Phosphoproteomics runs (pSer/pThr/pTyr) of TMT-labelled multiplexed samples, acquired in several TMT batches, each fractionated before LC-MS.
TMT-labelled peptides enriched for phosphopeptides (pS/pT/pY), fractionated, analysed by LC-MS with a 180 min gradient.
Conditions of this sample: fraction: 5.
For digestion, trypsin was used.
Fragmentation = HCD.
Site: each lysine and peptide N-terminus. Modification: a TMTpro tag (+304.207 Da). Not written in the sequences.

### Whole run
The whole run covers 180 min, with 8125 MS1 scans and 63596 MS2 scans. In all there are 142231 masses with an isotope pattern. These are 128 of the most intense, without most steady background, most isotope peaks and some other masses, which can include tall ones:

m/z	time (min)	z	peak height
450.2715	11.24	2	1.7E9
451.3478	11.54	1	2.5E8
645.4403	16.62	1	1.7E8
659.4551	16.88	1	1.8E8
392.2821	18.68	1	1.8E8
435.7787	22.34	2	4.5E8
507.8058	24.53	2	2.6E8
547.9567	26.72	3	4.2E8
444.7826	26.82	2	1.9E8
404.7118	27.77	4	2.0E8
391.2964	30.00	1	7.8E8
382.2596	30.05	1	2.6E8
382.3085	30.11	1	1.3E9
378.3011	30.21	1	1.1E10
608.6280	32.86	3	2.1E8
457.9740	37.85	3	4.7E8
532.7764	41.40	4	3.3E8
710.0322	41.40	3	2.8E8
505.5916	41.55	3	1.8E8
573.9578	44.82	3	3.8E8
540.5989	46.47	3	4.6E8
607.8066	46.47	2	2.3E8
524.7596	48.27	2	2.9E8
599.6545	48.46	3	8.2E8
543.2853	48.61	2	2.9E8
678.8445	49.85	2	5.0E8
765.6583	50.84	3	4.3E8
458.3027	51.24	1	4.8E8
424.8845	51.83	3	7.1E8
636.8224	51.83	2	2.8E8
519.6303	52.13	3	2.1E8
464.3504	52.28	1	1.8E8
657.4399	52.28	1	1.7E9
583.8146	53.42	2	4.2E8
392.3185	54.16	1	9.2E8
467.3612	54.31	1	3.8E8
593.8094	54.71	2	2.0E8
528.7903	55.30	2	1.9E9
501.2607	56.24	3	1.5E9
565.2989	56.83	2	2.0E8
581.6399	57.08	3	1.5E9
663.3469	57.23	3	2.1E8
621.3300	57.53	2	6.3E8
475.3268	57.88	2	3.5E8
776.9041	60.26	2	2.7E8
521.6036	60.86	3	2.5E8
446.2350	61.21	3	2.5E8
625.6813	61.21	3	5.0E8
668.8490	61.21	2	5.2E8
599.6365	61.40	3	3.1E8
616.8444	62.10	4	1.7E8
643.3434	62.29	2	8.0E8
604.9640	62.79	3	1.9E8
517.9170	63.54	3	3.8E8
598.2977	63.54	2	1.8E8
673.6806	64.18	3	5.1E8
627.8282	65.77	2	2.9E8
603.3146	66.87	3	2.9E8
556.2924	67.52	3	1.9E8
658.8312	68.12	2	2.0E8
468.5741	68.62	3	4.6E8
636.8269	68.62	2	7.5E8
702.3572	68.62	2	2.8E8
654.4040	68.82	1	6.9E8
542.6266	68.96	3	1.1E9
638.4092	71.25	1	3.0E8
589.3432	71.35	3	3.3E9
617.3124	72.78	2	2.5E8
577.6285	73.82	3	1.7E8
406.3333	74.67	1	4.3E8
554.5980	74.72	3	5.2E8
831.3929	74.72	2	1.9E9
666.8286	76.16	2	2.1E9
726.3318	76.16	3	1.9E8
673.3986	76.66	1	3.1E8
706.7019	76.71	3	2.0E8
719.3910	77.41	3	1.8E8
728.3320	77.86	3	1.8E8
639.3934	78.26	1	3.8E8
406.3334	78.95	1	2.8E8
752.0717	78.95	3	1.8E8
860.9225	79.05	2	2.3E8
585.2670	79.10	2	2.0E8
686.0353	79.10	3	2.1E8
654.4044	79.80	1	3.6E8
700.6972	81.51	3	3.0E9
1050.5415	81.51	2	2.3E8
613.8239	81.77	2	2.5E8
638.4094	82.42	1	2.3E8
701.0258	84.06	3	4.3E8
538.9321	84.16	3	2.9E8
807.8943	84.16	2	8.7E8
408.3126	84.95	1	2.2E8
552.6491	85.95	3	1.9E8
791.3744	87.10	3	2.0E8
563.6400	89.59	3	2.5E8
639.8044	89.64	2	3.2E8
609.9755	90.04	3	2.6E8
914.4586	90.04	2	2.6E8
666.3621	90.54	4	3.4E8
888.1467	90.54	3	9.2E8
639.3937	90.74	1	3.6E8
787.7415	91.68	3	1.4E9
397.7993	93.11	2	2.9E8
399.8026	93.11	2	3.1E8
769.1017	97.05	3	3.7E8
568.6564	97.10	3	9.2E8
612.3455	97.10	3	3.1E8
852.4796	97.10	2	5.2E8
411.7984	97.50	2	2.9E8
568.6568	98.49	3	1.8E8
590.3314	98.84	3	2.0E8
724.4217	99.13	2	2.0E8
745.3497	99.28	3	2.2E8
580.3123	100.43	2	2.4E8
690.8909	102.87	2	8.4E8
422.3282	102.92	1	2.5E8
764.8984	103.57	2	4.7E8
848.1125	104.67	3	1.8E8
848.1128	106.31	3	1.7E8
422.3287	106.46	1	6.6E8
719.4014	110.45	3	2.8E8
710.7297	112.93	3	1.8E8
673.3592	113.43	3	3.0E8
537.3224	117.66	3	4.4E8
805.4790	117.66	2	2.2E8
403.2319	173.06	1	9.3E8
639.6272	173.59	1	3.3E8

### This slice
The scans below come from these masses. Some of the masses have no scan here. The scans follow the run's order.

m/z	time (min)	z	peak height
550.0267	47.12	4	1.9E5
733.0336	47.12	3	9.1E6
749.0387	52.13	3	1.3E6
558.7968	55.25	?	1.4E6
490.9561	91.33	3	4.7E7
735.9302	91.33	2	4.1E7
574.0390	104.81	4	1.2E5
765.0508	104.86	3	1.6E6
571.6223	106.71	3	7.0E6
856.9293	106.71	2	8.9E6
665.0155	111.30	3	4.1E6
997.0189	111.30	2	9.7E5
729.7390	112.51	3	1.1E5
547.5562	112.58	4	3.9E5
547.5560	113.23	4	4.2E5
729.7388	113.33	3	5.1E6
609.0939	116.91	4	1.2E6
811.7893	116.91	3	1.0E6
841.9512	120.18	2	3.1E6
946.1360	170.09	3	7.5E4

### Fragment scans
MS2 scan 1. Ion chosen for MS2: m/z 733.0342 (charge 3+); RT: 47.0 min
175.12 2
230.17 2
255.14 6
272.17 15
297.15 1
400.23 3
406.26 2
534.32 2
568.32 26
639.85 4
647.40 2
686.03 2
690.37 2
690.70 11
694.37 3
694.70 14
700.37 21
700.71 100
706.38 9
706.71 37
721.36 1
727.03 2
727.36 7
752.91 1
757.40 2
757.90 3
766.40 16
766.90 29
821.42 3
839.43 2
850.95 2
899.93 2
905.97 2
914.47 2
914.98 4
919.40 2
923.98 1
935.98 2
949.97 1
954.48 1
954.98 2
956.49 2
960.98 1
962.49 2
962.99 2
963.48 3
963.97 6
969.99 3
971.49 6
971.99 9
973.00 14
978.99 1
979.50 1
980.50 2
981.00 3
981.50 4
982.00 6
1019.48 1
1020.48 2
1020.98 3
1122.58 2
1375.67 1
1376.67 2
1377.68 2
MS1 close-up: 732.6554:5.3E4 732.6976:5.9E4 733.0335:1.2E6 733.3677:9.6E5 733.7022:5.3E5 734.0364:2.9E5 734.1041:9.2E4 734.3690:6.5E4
Putative peptide: TQLSTSAERPSS(ph)PAQPR - probable, 95% or TQLSTSAERPS(ph)SPAQPR - unlikely, 5%
These differ only in where the modification sits.
Fragment ions for the leading candidate:
- 175.12: y1
- 255.14: y2-NH3
- 272.17: y2
- 297.15: internal PAQ
- 400.23: y3
- 406.26: b1
- 534.32: b2
- 568.32: y5
- 639.85: b9^2
- 647.40: b3
- 700.37: prec-H3PO4^3
- 727.03: prec-H2O^3
- 727.36: prec-NH3^3
- 766.40: b12-H3PO4^2
- 766.90: b12-H3PO4^2 isotope
- 821.42: y8-H3PO4
- 914.47: b15-H3PO4^2
- 919.40: y8
- 1122.58: b8

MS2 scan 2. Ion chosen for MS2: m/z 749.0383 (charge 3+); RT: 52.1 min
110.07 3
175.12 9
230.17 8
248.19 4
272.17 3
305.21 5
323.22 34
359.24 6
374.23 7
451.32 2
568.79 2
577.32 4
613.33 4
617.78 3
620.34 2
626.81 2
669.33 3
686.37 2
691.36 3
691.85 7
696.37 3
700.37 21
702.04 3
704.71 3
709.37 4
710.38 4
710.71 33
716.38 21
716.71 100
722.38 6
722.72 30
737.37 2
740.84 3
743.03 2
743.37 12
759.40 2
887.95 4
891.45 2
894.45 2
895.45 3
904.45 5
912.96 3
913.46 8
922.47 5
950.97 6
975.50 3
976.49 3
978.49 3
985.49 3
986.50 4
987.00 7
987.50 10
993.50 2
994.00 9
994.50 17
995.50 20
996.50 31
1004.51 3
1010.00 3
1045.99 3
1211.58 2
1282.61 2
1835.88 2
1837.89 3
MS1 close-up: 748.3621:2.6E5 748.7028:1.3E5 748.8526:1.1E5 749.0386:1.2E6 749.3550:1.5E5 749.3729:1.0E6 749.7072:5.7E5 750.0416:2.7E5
Putative peptide: APPS(ph)QLPNPPASEM(ox)RPR - unlikely, 25% or APPSQLPNPPAS(ph)EM(ox)RPR - unlikely, 10%
These differ only in where the modification sits.
Fragment ions for the leading candidate:
- 175.12: y1
- 272.17: y2
- 305.21: tag ion
- 716.38: prec-H3PO4^3
- 743.03: prec-H2O^3
- 743.37: prec-NH3^3
- 978.49: b6

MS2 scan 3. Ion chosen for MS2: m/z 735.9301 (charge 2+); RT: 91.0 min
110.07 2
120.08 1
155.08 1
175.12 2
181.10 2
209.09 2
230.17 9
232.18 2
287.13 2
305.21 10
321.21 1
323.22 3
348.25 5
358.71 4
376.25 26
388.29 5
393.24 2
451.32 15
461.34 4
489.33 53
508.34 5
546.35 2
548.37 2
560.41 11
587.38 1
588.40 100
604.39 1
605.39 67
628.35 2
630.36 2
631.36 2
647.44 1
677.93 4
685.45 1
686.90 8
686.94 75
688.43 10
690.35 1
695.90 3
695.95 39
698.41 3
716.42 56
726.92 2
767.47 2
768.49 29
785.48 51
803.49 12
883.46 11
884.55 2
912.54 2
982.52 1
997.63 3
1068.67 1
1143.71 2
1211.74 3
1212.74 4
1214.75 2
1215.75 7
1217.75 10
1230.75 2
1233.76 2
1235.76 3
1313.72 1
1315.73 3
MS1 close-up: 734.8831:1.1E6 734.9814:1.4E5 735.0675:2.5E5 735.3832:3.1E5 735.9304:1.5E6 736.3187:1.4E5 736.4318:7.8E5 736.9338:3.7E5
Putative peptide: ALVPT(ph)PGK - confident, 99%
Fragment ions:
- 155.08: internal PG
- 305.21: tag ion
- 348.25: a1
- 376.25: b1
- 393.24: y5-H3PO4^2
- 451.32: y1
- 461.34: a2
- 489.33: b2
- 508.34: y2
- 560.41: a3
- 587.38: y3-H2O
- 588.40: b3
- 605.39: y3
- 685.45: b4
- 686.94: prec-H3PO4^2
- 688.43: y4-H3PO4
- 726.92: prec-H2O^2
- 768.49: b5-H3PO4
- 785.48: y5-H3PO4
- 883.46: y5
- 884.55: y6-H3PO4
- 982.52: y6
- 997.63: y7-H3PO4

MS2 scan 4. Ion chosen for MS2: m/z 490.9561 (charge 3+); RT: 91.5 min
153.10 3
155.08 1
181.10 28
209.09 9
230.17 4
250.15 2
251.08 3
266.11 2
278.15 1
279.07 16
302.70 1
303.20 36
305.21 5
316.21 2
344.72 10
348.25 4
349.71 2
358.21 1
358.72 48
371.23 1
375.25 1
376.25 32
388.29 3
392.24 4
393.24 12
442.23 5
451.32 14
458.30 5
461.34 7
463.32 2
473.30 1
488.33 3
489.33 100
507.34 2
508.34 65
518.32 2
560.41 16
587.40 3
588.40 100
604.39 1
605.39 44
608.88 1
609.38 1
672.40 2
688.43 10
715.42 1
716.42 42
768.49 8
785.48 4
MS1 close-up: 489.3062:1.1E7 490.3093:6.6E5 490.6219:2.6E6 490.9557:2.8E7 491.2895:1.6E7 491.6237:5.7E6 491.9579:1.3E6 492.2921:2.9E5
The same neutral mass as scan 3, at another charge and at about the same time. The peaks in common include that scan's b1, b2, b3, y1, y2 and y3.
Putative peptide: ALVPT(ph)PGK - confident, 99%
Fragment ions:
- 155.08: internal PG
- 251.08: internal PT(ph)-CO
- 279.07: internal PT(ph)
- 303.20: y3^2
- 305.21: tag ion
- 344.72: y4-H3PO4^2
- 348.25: a1
- 376.25: b1
- 393.24: y5-H3PO4^2
- 442.23: y5^2
- 451.32: y1
- 458.30: prec-H3PO4^3
- 461.34: a2
- 489.33: b2
- 508.34: y2
- 560.41: a3
- 588.40: b3
- 605.39: y3
- 688.43: y4-H3PO4
- 768.49: b5-H3PO4
- 785.48: y5-H3PO4

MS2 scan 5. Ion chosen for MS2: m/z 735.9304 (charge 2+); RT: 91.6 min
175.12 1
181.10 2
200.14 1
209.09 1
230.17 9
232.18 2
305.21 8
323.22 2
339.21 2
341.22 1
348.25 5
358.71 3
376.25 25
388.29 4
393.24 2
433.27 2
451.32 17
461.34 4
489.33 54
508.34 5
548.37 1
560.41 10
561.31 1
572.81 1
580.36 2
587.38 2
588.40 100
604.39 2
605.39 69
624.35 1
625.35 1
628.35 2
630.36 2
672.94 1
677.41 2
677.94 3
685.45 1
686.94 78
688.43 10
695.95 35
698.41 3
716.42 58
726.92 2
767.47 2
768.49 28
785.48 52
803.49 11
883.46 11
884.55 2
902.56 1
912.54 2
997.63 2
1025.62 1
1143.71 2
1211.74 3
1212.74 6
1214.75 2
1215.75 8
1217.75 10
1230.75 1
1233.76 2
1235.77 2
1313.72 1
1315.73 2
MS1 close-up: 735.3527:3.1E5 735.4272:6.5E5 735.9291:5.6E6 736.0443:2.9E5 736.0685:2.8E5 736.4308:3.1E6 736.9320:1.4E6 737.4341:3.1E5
The same neutral mass as scan 4, at another charge and at about the same time. Recurring here: scan 4's b1, b2, b3, y1, y2 and y3.
Putative peptide: ALVPT(ph)PGK - confident, 99%
Fragment ions:
- 305.21: tag ion
- 348.25: a1
- 376.25: b1
- 393.24: y5-H3PO4^2
- 451.32: y1
- 461.34: a2
- 489.33: b2
- 508.34: y2
- 560.41: a3
- 587.38: y3-H2O
- 588.40: b3
- 605.39: y3
- 685.45: b4
- 686.94: prec-H3PO4^2
- 688.43: y4-H3PO4
- 726.92: prec-H2O^2
- 768.49: b5-H3PO4
- 785.48: y5-H3PO4
- 883.46: y5
- 884.55: y6-H3PO4
- 997.63: y7-H3PO4

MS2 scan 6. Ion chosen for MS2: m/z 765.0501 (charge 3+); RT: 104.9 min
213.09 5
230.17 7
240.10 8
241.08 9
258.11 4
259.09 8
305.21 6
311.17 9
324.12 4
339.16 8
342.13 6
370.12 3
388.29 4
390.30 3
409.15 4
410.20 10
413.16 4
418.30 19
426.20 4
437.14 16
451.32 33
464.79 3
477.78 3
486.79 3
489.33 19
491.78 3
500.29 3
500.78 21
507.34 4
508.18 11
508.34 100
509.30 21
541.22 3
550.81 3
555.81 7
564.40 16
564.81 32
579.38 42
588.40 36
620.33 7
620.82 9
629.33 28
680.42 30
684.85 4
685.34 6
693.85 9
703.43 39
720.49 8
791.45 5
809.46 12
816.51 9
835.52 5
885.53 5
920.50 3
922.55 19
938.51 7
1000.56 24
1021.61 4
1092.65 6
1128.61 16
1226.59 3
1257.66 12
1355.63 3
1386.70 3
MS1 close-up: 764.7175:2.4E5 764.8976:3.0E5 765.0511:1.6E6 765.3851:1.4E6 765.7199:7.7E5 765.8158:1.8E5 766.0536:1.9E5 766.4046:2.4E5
Putative peptide: IAVDLS(ph)DQEEETAGK - confident, 99%
Fragment ions:
- 240.10: internal QE-H2O
- 241.08: internal EE-H2O
- 258.11: internal QE
- 259.09: internal EE
- 305.21: tag ion
- 390.30: a1
- 418.30: b1
- 451.32: y1
- 489.33: b2
- 508.34: y2
- 579.38: y3
- 588.40: b3
- 680.42: y4
- 703.43: b4
- 791.45: y5-H2O
- 809.46: y5
- 816.51: b5
- 885.53: b6-H3PO4
- 920.50: y6-H2O
- 938.51: y6
- 1000.56: b7-H3PO4
- 1128.61: b8-H3PO4
- 1226.59: b8
- 1257.66: b9-H3PO4
- 1355.63: b9
- 1386.70: b10-H3PO4

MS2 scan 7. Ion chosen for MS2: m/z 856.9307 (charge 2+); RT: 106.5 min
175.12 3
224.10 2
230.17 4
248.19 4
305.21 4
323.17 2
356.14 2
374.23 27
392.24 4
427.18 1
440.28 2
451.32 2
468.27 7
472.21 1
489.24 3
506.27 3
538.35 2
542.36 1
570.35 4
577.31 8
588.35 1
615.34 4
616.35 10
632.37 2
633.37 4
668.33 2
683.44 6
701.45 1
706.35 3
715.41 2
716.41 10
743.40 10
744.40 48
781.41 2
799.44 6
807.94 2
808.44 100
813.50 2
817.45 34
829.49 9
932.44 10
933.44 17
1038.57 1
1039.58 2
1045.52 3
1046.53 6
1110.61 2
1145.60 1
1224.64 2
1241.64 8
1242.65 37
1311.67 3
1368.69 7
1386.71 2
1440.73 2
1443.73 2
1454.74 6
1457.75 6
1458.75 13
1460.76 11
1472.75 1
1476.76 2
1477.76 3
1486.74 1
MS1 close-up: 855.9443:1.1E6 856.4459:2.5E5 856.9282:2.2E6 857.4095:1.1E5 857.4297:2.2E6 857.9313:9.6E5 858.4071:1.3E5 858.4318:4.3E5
Putative peptide: S(ph)PVLPEEAPFSR - probable, 90%
Fragment ions:
- 175.12: y1
- 305.21: tag ion
- 472.21: b1
- 489.24: y4-NH3
- 506.27: y4
- 570.35: b3-H3PO4
- 577.31: y5
- 668.33: b3
- 683.44: b4-H3PO4
- 706.35: y6
- 781.41: b4
- 807.94: prec-H3PO4^2
- 932.44: y8
- 1038.57: b7-H3PO4
- 1045.52: y9
- 1241.64: y11

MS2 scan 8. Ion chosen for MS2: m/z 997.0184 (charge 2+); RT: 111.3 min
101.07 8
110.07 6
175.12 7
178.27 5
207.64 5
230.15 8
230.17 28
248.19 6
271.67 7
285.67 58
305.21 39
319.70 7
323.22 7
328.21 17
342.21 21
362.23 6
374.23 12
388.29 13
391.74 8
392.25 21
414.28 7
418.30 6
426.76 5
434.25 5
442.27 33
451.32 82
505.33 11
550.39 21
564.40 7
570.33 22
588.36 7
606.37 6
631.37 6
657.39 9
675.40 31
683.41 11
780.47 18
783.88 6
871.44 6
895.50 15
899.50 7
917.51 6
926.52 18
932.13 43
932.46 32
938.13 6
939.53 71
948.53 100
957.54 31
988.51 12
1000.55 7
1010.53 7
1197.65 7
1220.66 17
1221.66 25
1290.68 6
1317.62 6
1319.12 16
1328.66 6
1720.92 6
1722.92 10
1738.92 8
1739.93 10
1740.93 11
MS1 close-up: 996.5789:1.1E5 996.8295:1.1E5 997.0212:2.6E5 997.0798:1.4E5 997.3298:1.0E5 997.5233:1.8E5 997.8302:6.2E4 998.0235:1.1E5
Putative peptide: SLTS(ph)PLDDTEVK - confident, 98%
Fragment ions:
- 305.21: tag ion
- 392.25: b1
- 451.32: y1
- 505.33: b2
- 550.39: y2
- 588.36: b3-H2O
- 606.37: b3
- 675.40: b4-H3PO4
- 780.47: y4
- 895.50: y5
- 988.51: prec-NH3^2
- 1000.55: b7-H3PO4
- 1010.53: y6
- 1220.66: y8
- 1221.66: y8 isotope

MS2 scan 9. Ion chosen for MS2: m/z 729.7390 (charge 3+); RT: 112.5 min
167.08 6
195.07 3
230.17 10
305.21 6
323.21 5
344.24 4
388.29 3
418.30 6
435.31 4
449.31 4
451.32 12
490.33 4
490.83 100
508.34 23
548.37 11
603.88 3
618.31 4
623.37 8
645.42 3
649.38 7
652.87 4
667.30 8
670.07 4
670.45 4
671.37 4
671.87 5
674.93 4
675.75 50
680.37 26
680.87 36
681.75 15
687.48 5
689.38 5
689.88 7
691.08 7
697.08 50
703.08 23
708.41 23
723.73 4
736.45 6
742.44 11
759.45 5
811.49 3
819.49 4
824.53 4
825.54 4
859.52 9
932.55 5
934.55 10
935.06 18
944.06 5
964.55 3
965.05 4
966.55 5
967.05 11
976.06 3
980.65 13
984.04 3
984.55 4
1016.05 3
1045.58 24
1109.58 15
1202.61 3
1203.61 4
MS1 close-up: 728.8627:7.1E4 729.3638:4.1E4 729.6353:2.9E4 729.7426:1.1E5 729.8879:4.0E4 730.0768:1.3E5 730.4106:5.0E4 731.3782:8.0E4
Putative peptide: ILRPLT(ph)PEM(ox)IDGK - confident, 99%
Fragment ions:
- 305.21: tag ion
- 344.24: b3^2
- 418.30: b1
- 449.31: b5^2
- 451.32: y1
- 490.33: y2-H2O
- 490.83: b6-H3PO4^2
- 508.34: y2
- 603.88: b8-H3PO4^2
- 623.37: y3
- 652.87: b8^2
- 670.45: b3-NH3
- 687.48: b3
- 697.08: prec-H3PO4^3
- 708.41: prec-CH4SO^3
- 723.73: prec-H2O^3
- 736.45: y4
- 819.49: y5-CH4SO
- 980.65: b6-H3PO4
- 1045.58: y7-CH4SO
- 1109.58: y7

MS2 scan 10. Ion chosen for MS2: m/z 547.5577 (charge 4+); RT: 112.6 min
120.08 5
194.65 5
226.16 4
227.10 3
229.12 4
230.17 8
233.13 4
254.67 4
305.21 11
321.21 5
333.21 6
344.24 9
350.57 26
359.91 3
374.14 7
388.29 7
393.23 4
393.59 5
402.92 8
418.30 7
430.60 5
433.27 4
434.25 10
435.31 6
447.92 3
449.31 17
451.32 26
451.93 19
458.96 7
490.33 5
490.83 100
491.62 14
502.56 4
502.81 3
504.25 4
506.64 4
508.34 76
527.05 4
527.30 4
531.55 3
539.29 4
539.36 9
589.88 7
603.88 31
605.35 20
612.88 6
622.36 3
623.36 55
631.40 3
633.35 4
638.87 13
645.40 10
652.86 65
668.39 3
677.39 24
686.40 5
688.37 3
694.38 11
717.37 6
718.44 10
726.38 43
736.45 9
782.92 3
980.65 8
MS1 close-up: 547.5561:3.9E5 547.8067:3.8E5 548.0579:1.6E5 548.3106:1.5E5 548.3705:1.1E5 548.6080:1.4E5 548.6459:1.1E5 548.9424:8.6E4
The same neutral mass as scan 9, in a different charge state and at about the same time. Recurring here: that scan's b1, b3^2, b5^2, b8^2, y1, y2, y3 and y4.
Putative peptide: ILRPLT(ph)PEM(ox)IDGK - confident, 99%
Fragment ions:
- 226.16: y1^2
- 227.10: internal PE
- 229.12: internal ID
- 254.67: y2^2
- 305.21: tag ion
- 344.24: b3^2
- 374.14: internal PEM(ox)
- 418.30: b1
- 449.31: b5^2
- 451.32: y1
- 490.33: y2-H2O
- 490.83: b6-H3PO4^2
- 508.34: y2
- 531.55: prec-CH4SO^4
- 539.36: b7-H3PO4^2
- 603.88: b8-H3PO4^2
- 605.35: y3-H2O
- 623.36: y3
- 652.86: b8^2
- 677.39: b9-H3PO4^2
- 717.37: b9-H2O^2
- 718.44: y4-H2O
- 726.38: b9^2
- 736.45: y4
- 782.92: b10^2
- 980.65: b6-H3PO4

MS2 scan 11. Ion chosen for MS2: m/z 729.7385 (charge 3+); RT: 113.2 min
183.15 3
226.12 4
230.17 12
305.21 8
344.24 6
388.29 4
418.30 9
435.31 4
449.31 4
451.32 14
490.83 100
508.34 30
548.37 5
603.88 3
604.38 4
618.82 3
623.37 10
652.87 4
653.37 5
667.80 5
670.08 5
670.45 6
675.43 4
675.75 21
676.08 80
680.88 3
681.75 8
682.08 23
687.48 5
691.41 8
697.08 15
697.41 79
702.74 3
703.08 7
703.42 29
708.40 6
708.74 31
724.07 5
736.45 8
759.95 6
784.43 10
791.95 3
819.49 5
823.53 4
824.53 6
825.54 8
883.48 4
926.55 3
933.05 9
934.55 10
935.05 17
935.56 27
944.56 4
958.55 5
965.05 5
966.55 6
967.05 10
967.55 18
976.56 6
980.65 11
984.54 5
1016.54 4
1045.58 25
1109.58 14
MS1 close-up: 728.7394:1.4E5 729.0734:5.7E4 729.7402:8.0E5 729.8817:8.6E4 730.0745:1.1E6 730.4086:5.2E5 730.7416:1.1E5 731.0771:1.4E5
Same precursor as scan 9. Recurring here: scan 9's b3^2, b5^2, b8^2, y1, y2, y3, y4 and y7.
Putative peptide: ILRPLT(ph)PEM(ox)IDGK - confident, 99%
Fragment ions:
- 305.21: tag ion
- 344.24: b3^2
- 418.30: b1
- 449.31: b5^2
- 451.32: y1
- 490.83: b6-H3PO4^2
- 508.34: y2
- 603.88: b8-H3PO4^2
- 604.38: b8-H3PO4^2 isotope
- 623.37: y3
- 652.87: b8^2
- 653.37: b8^2 isotope
- 670.45: b3-NH3
- 687.48: b3
- 697.08: prec-H3PO4^3
- 708.40: prec-CH4SO^3
- 724.07: prec-NH3^3
- 736.45: y4
- 819.49: y5-CH4SO
- 883.48: y5
- 980.65: b6-H3PO4
- 1045.58: y7-CH4SO
- 1109.58: y7

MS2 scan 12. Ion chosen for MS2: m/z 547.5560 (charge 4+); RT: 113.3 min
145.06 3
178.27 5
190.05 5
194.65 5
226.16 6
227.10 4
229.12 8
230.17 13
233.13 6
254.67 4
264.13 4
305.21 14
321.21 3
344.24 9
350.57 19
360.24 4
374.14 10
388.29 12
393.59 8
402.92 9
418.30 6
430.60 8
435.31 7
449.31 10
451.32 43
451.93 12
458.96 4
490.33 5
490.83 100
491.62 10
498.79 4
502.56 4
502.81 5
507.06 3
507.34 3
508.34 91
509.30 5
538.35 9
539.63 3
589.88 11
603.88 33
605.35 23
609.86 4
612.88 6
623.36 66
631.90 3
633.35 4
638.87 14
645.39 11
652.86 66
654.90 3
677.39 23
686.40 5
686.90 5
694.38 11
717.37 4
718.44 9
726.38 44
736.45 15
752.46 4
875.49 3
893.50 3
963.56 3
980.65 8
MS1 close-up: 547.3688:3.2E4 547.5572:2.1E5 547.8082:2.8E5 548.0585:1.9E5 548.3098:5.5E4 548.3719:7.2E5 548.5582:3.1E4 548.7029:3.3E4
The same neutral mass as scan 9, in a different charge state. Shared peaks include that scan's b1, b3^2, b5^2, b8^2, y1, y2, y3 and y4.
Putative peptide: ILRPLT(ph)PEM(ox)IDGK - confident, 99%
Fragment ions:
- 226.16: y1^2
- 227.10: internal PE
- 229.12: internal ID
- 254.67: y2^2
- 305.21: tag ion
- 344.24: b3^2
- 374.14: internal PEM(ox)
- 418.30: b1
- 449.31: b5^2
- 451.32: y1
- 490.33: y2-H2O
- 490.83: b6-H3PO4^2
- 508.34: y2
- 603.88: b8-H3PO4^2
- 605.35: y3-H2O
- 623.36: y3
- 652.86: b8^2
- 677.39: b9-H3PO4^2
- 717.37: b9-H2O^2
- 718.44: y4-H2O
- 726.38: b9^2
- 736.45: y4
- 980.65: b6-H3PO4

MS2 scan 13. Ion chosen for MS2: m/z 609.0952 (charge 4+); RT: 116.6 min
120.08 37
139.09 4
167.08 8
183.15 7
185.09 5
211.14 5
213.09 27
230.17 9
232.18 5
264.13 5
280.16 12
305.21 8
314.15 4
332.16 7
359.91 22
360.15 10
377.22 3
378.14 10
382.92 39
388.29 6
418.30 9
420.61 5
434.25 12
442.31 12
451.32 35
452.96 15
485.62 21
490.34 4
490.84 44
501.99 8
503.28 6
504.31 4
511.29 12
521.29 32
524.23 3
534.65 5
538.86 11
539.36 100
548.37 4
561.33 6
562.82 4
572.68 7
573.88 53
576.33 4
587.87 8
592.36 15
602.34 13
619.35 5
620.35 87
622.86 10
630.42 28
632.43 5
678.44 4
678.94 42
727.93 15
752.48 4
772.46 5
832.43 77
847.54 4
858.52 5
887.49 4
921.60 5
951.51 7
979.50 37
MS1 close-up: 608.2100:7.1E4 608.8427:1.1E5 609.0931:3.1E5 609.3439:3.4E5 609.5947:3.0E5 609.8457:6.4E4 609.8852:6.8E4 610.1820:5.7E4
Putative peptide: ESVPDFPLS(ph)PPKK - confident, 99%
Fragment ions:
- 120.08: Imm-F
- 183.15: internal PL-CO
- 185.09: internal PD-CO
- 211.14: internal PL
- 213.09: internal PD
- 305.21: tag ion
- 359.91: y4^3
- 360.15: internal PDF
- 378.14: internal PLS(ph)
- 434.25: b1
- 442.31: y2^2
- 451.32: y1
- 485.62: y7^3
- 490.84: y3^2
- 503.28: b2-H2O
- 521.29: b2
- 534.65: y8^3
- 539.36: y4^2
- 573.88: y5-H3PO4^2
- 592.36: a3
- 602.34: b3-H2O
- 620.35: b3
- 622.86: y5^2
- 630.42: y6-H3PO4^2
- 678.94: y7-H3PO4^2
- 727.93: y7^2
- 752.48: y8-H3PO4^2
- 832.43: b5
- 858.52: y10-H3PO4^2
- 951.51: a6
- 979.50: b6

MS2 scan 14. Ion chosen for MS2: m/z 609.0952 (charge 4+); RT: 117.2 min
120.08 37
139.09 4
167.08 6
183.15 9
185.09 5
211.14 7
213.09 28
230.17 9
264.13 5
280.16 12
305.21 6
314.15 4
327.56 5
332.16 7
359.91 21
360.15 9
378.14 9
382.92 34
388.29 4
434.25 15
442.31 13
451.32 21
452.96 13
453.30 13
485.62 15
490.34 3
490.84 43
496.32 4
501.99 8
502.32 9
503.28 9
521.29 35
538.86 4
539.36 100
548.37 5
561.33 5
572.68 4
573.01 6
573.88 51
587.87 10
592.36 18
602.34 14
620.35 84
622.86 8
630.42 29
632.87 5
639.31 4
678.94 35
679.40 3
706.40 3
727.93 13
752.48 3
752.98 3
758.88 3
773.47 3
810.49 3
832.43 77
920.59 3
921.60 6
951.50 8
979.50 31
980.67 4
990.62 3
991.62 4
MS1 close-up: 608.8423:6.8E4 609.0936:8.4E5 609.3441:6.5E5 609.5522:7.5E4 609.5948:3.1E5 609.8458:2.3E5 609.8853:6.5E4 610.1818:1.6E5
Same precursor as scan 13. Shared peaks include that scan's y1, y2^2, y3^2, y4^2, y4^3, y5^2, y7^2 and y7^3.
Putative peptide: ESVPDFPLS(ph)PPKK - confident, 99%
Fragment ions:
- 120.08: Imm-F
- 183.15: internal PL-CO
- 185.09: internal PD-CO
- 211.14: internal PL
- 213.09: internal PD
- 305.21: tag ion
- 327.56: y3^3
- 359.91: y4^3
- 360.15: internal PDF
- 378.14: internal PLS(ph)
- 434.25: b1
- 442.31: y2^2
- 451.32: y1
- 485.62: y7^3
- 490.84: y3^2
- 503.28: b2-H2O
- 521.29: b2
- 539.36: y4^2
- 573.88: y5-H3PO4^2
- 592.36: a3
- 602.34: b3-H2O
- 620.35: b3
- 622.86: y5^2
- 630.42: y6-H3PO4^2
- 678.94: y7-H3PO4^2
- 679.40: y6^2
- 727.93: y7^2
- 752.48: y8-H3PO4^2
- 752.98: y8-H3PO4^2 isotope
- 832.43: b5
- 951.50: a6
- 979.50: b6
- 980.67: y3

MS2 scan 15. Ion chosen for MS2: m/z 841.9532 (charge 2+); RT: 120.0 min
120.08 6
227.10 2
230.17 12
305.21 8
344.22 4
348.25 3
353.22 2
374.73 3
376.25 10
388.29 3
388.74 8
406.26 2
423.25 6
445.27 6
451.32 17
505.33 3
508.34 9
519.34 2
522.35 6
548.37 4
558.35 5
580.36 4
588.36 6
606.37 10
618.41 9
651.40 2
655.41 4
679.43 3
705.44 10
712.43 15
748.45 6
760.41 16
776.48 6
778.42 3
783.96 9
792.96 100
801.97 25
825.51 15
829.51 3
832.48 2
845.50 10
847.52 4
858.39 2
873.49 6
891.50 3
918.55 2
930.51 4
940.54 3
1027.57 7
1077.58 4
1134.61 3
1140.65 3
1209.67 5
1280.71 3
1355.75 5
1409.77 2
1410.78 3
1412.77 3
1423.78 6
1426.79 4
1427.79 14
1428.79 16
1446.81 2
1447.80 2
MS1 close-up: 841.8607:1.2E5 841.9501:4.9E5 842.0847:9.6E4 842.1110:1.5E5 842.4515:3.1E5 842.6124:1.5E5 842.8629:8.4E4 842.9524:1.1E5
Putative peptide: AS(ph)LSDIGFGK - confident, 99%
Fragment ions:
- 120.08: Imm-F
- 305.21: tag ion
- 348.25: a1
- 376.25: b1
- 445.27: b2-H3PO4
- 451.32: y1
- 508.34: y2
- 558.35: b3-H3PO4
- 655.41: y3
- 712.43: y4
- 760.41: b5-H3PO4
- 792.96: prec-H3PO4^2
- 825.51: y5
- 858.39: b5
- 873.49: b6-H3PO4
- 930.51: b7-H3PO4
- 940.54: y6
- 1027.57: y7
- 1077.58: b8-H3PO4
- 1134.61: b9-H3PO4
- 1140.65: y8
- 1209.67: y9-H3PO4

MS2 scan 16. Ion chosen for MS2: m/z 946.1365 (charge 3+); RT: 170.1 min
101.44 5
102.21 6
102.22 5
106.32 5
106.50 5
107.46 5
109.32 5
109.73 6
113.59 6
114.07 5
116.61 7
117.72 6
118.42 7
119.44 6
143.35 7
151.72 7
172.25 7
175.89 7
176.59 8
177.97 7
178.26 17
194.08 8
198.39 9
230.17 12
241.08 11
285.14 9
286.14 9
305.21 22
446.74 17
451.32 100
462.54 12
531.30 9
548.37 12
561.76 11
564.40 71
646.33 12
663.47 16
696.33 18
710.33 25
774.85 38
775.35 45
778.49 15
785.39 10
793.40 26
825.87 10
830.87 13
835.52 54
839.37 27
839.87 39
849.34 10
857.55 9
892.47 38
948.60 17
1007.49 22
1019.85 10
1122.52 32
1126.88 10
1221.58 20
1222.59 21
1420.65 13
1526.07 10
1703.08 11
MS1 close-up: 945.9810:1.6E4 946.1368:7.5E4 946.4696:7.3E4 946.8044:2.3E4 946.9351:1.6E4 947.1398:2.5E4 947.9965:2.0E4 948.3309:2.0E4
Putative peptide: PEDFVDDVS(ph)EEELLGDVLK - confident, 99%
Fragment ions:
- 286.14: internal LGD
- 305.21: tag ion
- 451.32: y1
- 531.30: b2
- 564.40: y2
- 646.33: b3
- 663.47: y3
- 778.49: y4
- 793.40: b4
- 835.52: y5
- 892.47: b5
- 948.60: y6
- 1007.49: b6
- 1122.52: b7
- 1221.58: b8
- 1222.59: b8 isotope

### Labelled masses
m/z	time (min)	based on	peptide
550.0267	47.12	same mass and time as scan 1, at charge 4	TQLSTSAERPSS(ph)PAQPR (site uncertain)
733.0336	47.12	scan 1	TQLSTSAERPSS(ph)PAQPR (site uncertain)
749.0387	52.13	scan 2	APPS(ph)QLPNPPASEM(ox)RPR (only a guess)
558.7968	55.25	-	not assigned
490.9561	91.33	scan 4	ALVPT(ph)PGK
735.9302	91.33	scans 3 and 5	ALVPT(ph)PGK
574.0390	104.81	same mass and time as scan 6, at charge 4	IAVDLS(ph)DQEEETAGK
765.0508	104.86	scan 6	IAVDLS(ph)DQEEETAGK
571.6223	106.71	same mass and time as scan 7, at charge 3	S(ph)PVLPEEAPFSR
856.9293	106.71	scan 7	S(ph)PVLPEEAPFSR
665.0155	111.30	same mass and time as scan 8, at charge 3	SLTS(ph)PLDDTEVK
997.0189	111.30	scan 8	SLTS(ph)PLDDTEVK
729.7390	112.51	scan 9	ILRPLT(ph)PEM(ox)IDGK
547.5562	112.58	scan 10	ILRPLT(ph)PEM(ox)IDGK
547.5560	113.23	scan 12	ILRPLT(ph)PEM(ox)IDGK
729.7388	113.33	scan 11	ILRPLT(ph)PEM(ox)IDGK
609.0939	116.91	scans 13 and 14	ESVPDFPLS(ph)PPKK
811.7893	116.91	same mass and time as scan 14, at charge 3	ESVPDFPLS(ph)PPKK
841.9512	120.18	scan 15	AS(ph)LSDIGFGK
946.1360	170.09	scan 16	PEDFVDDVS(ph)EEELLGDVLK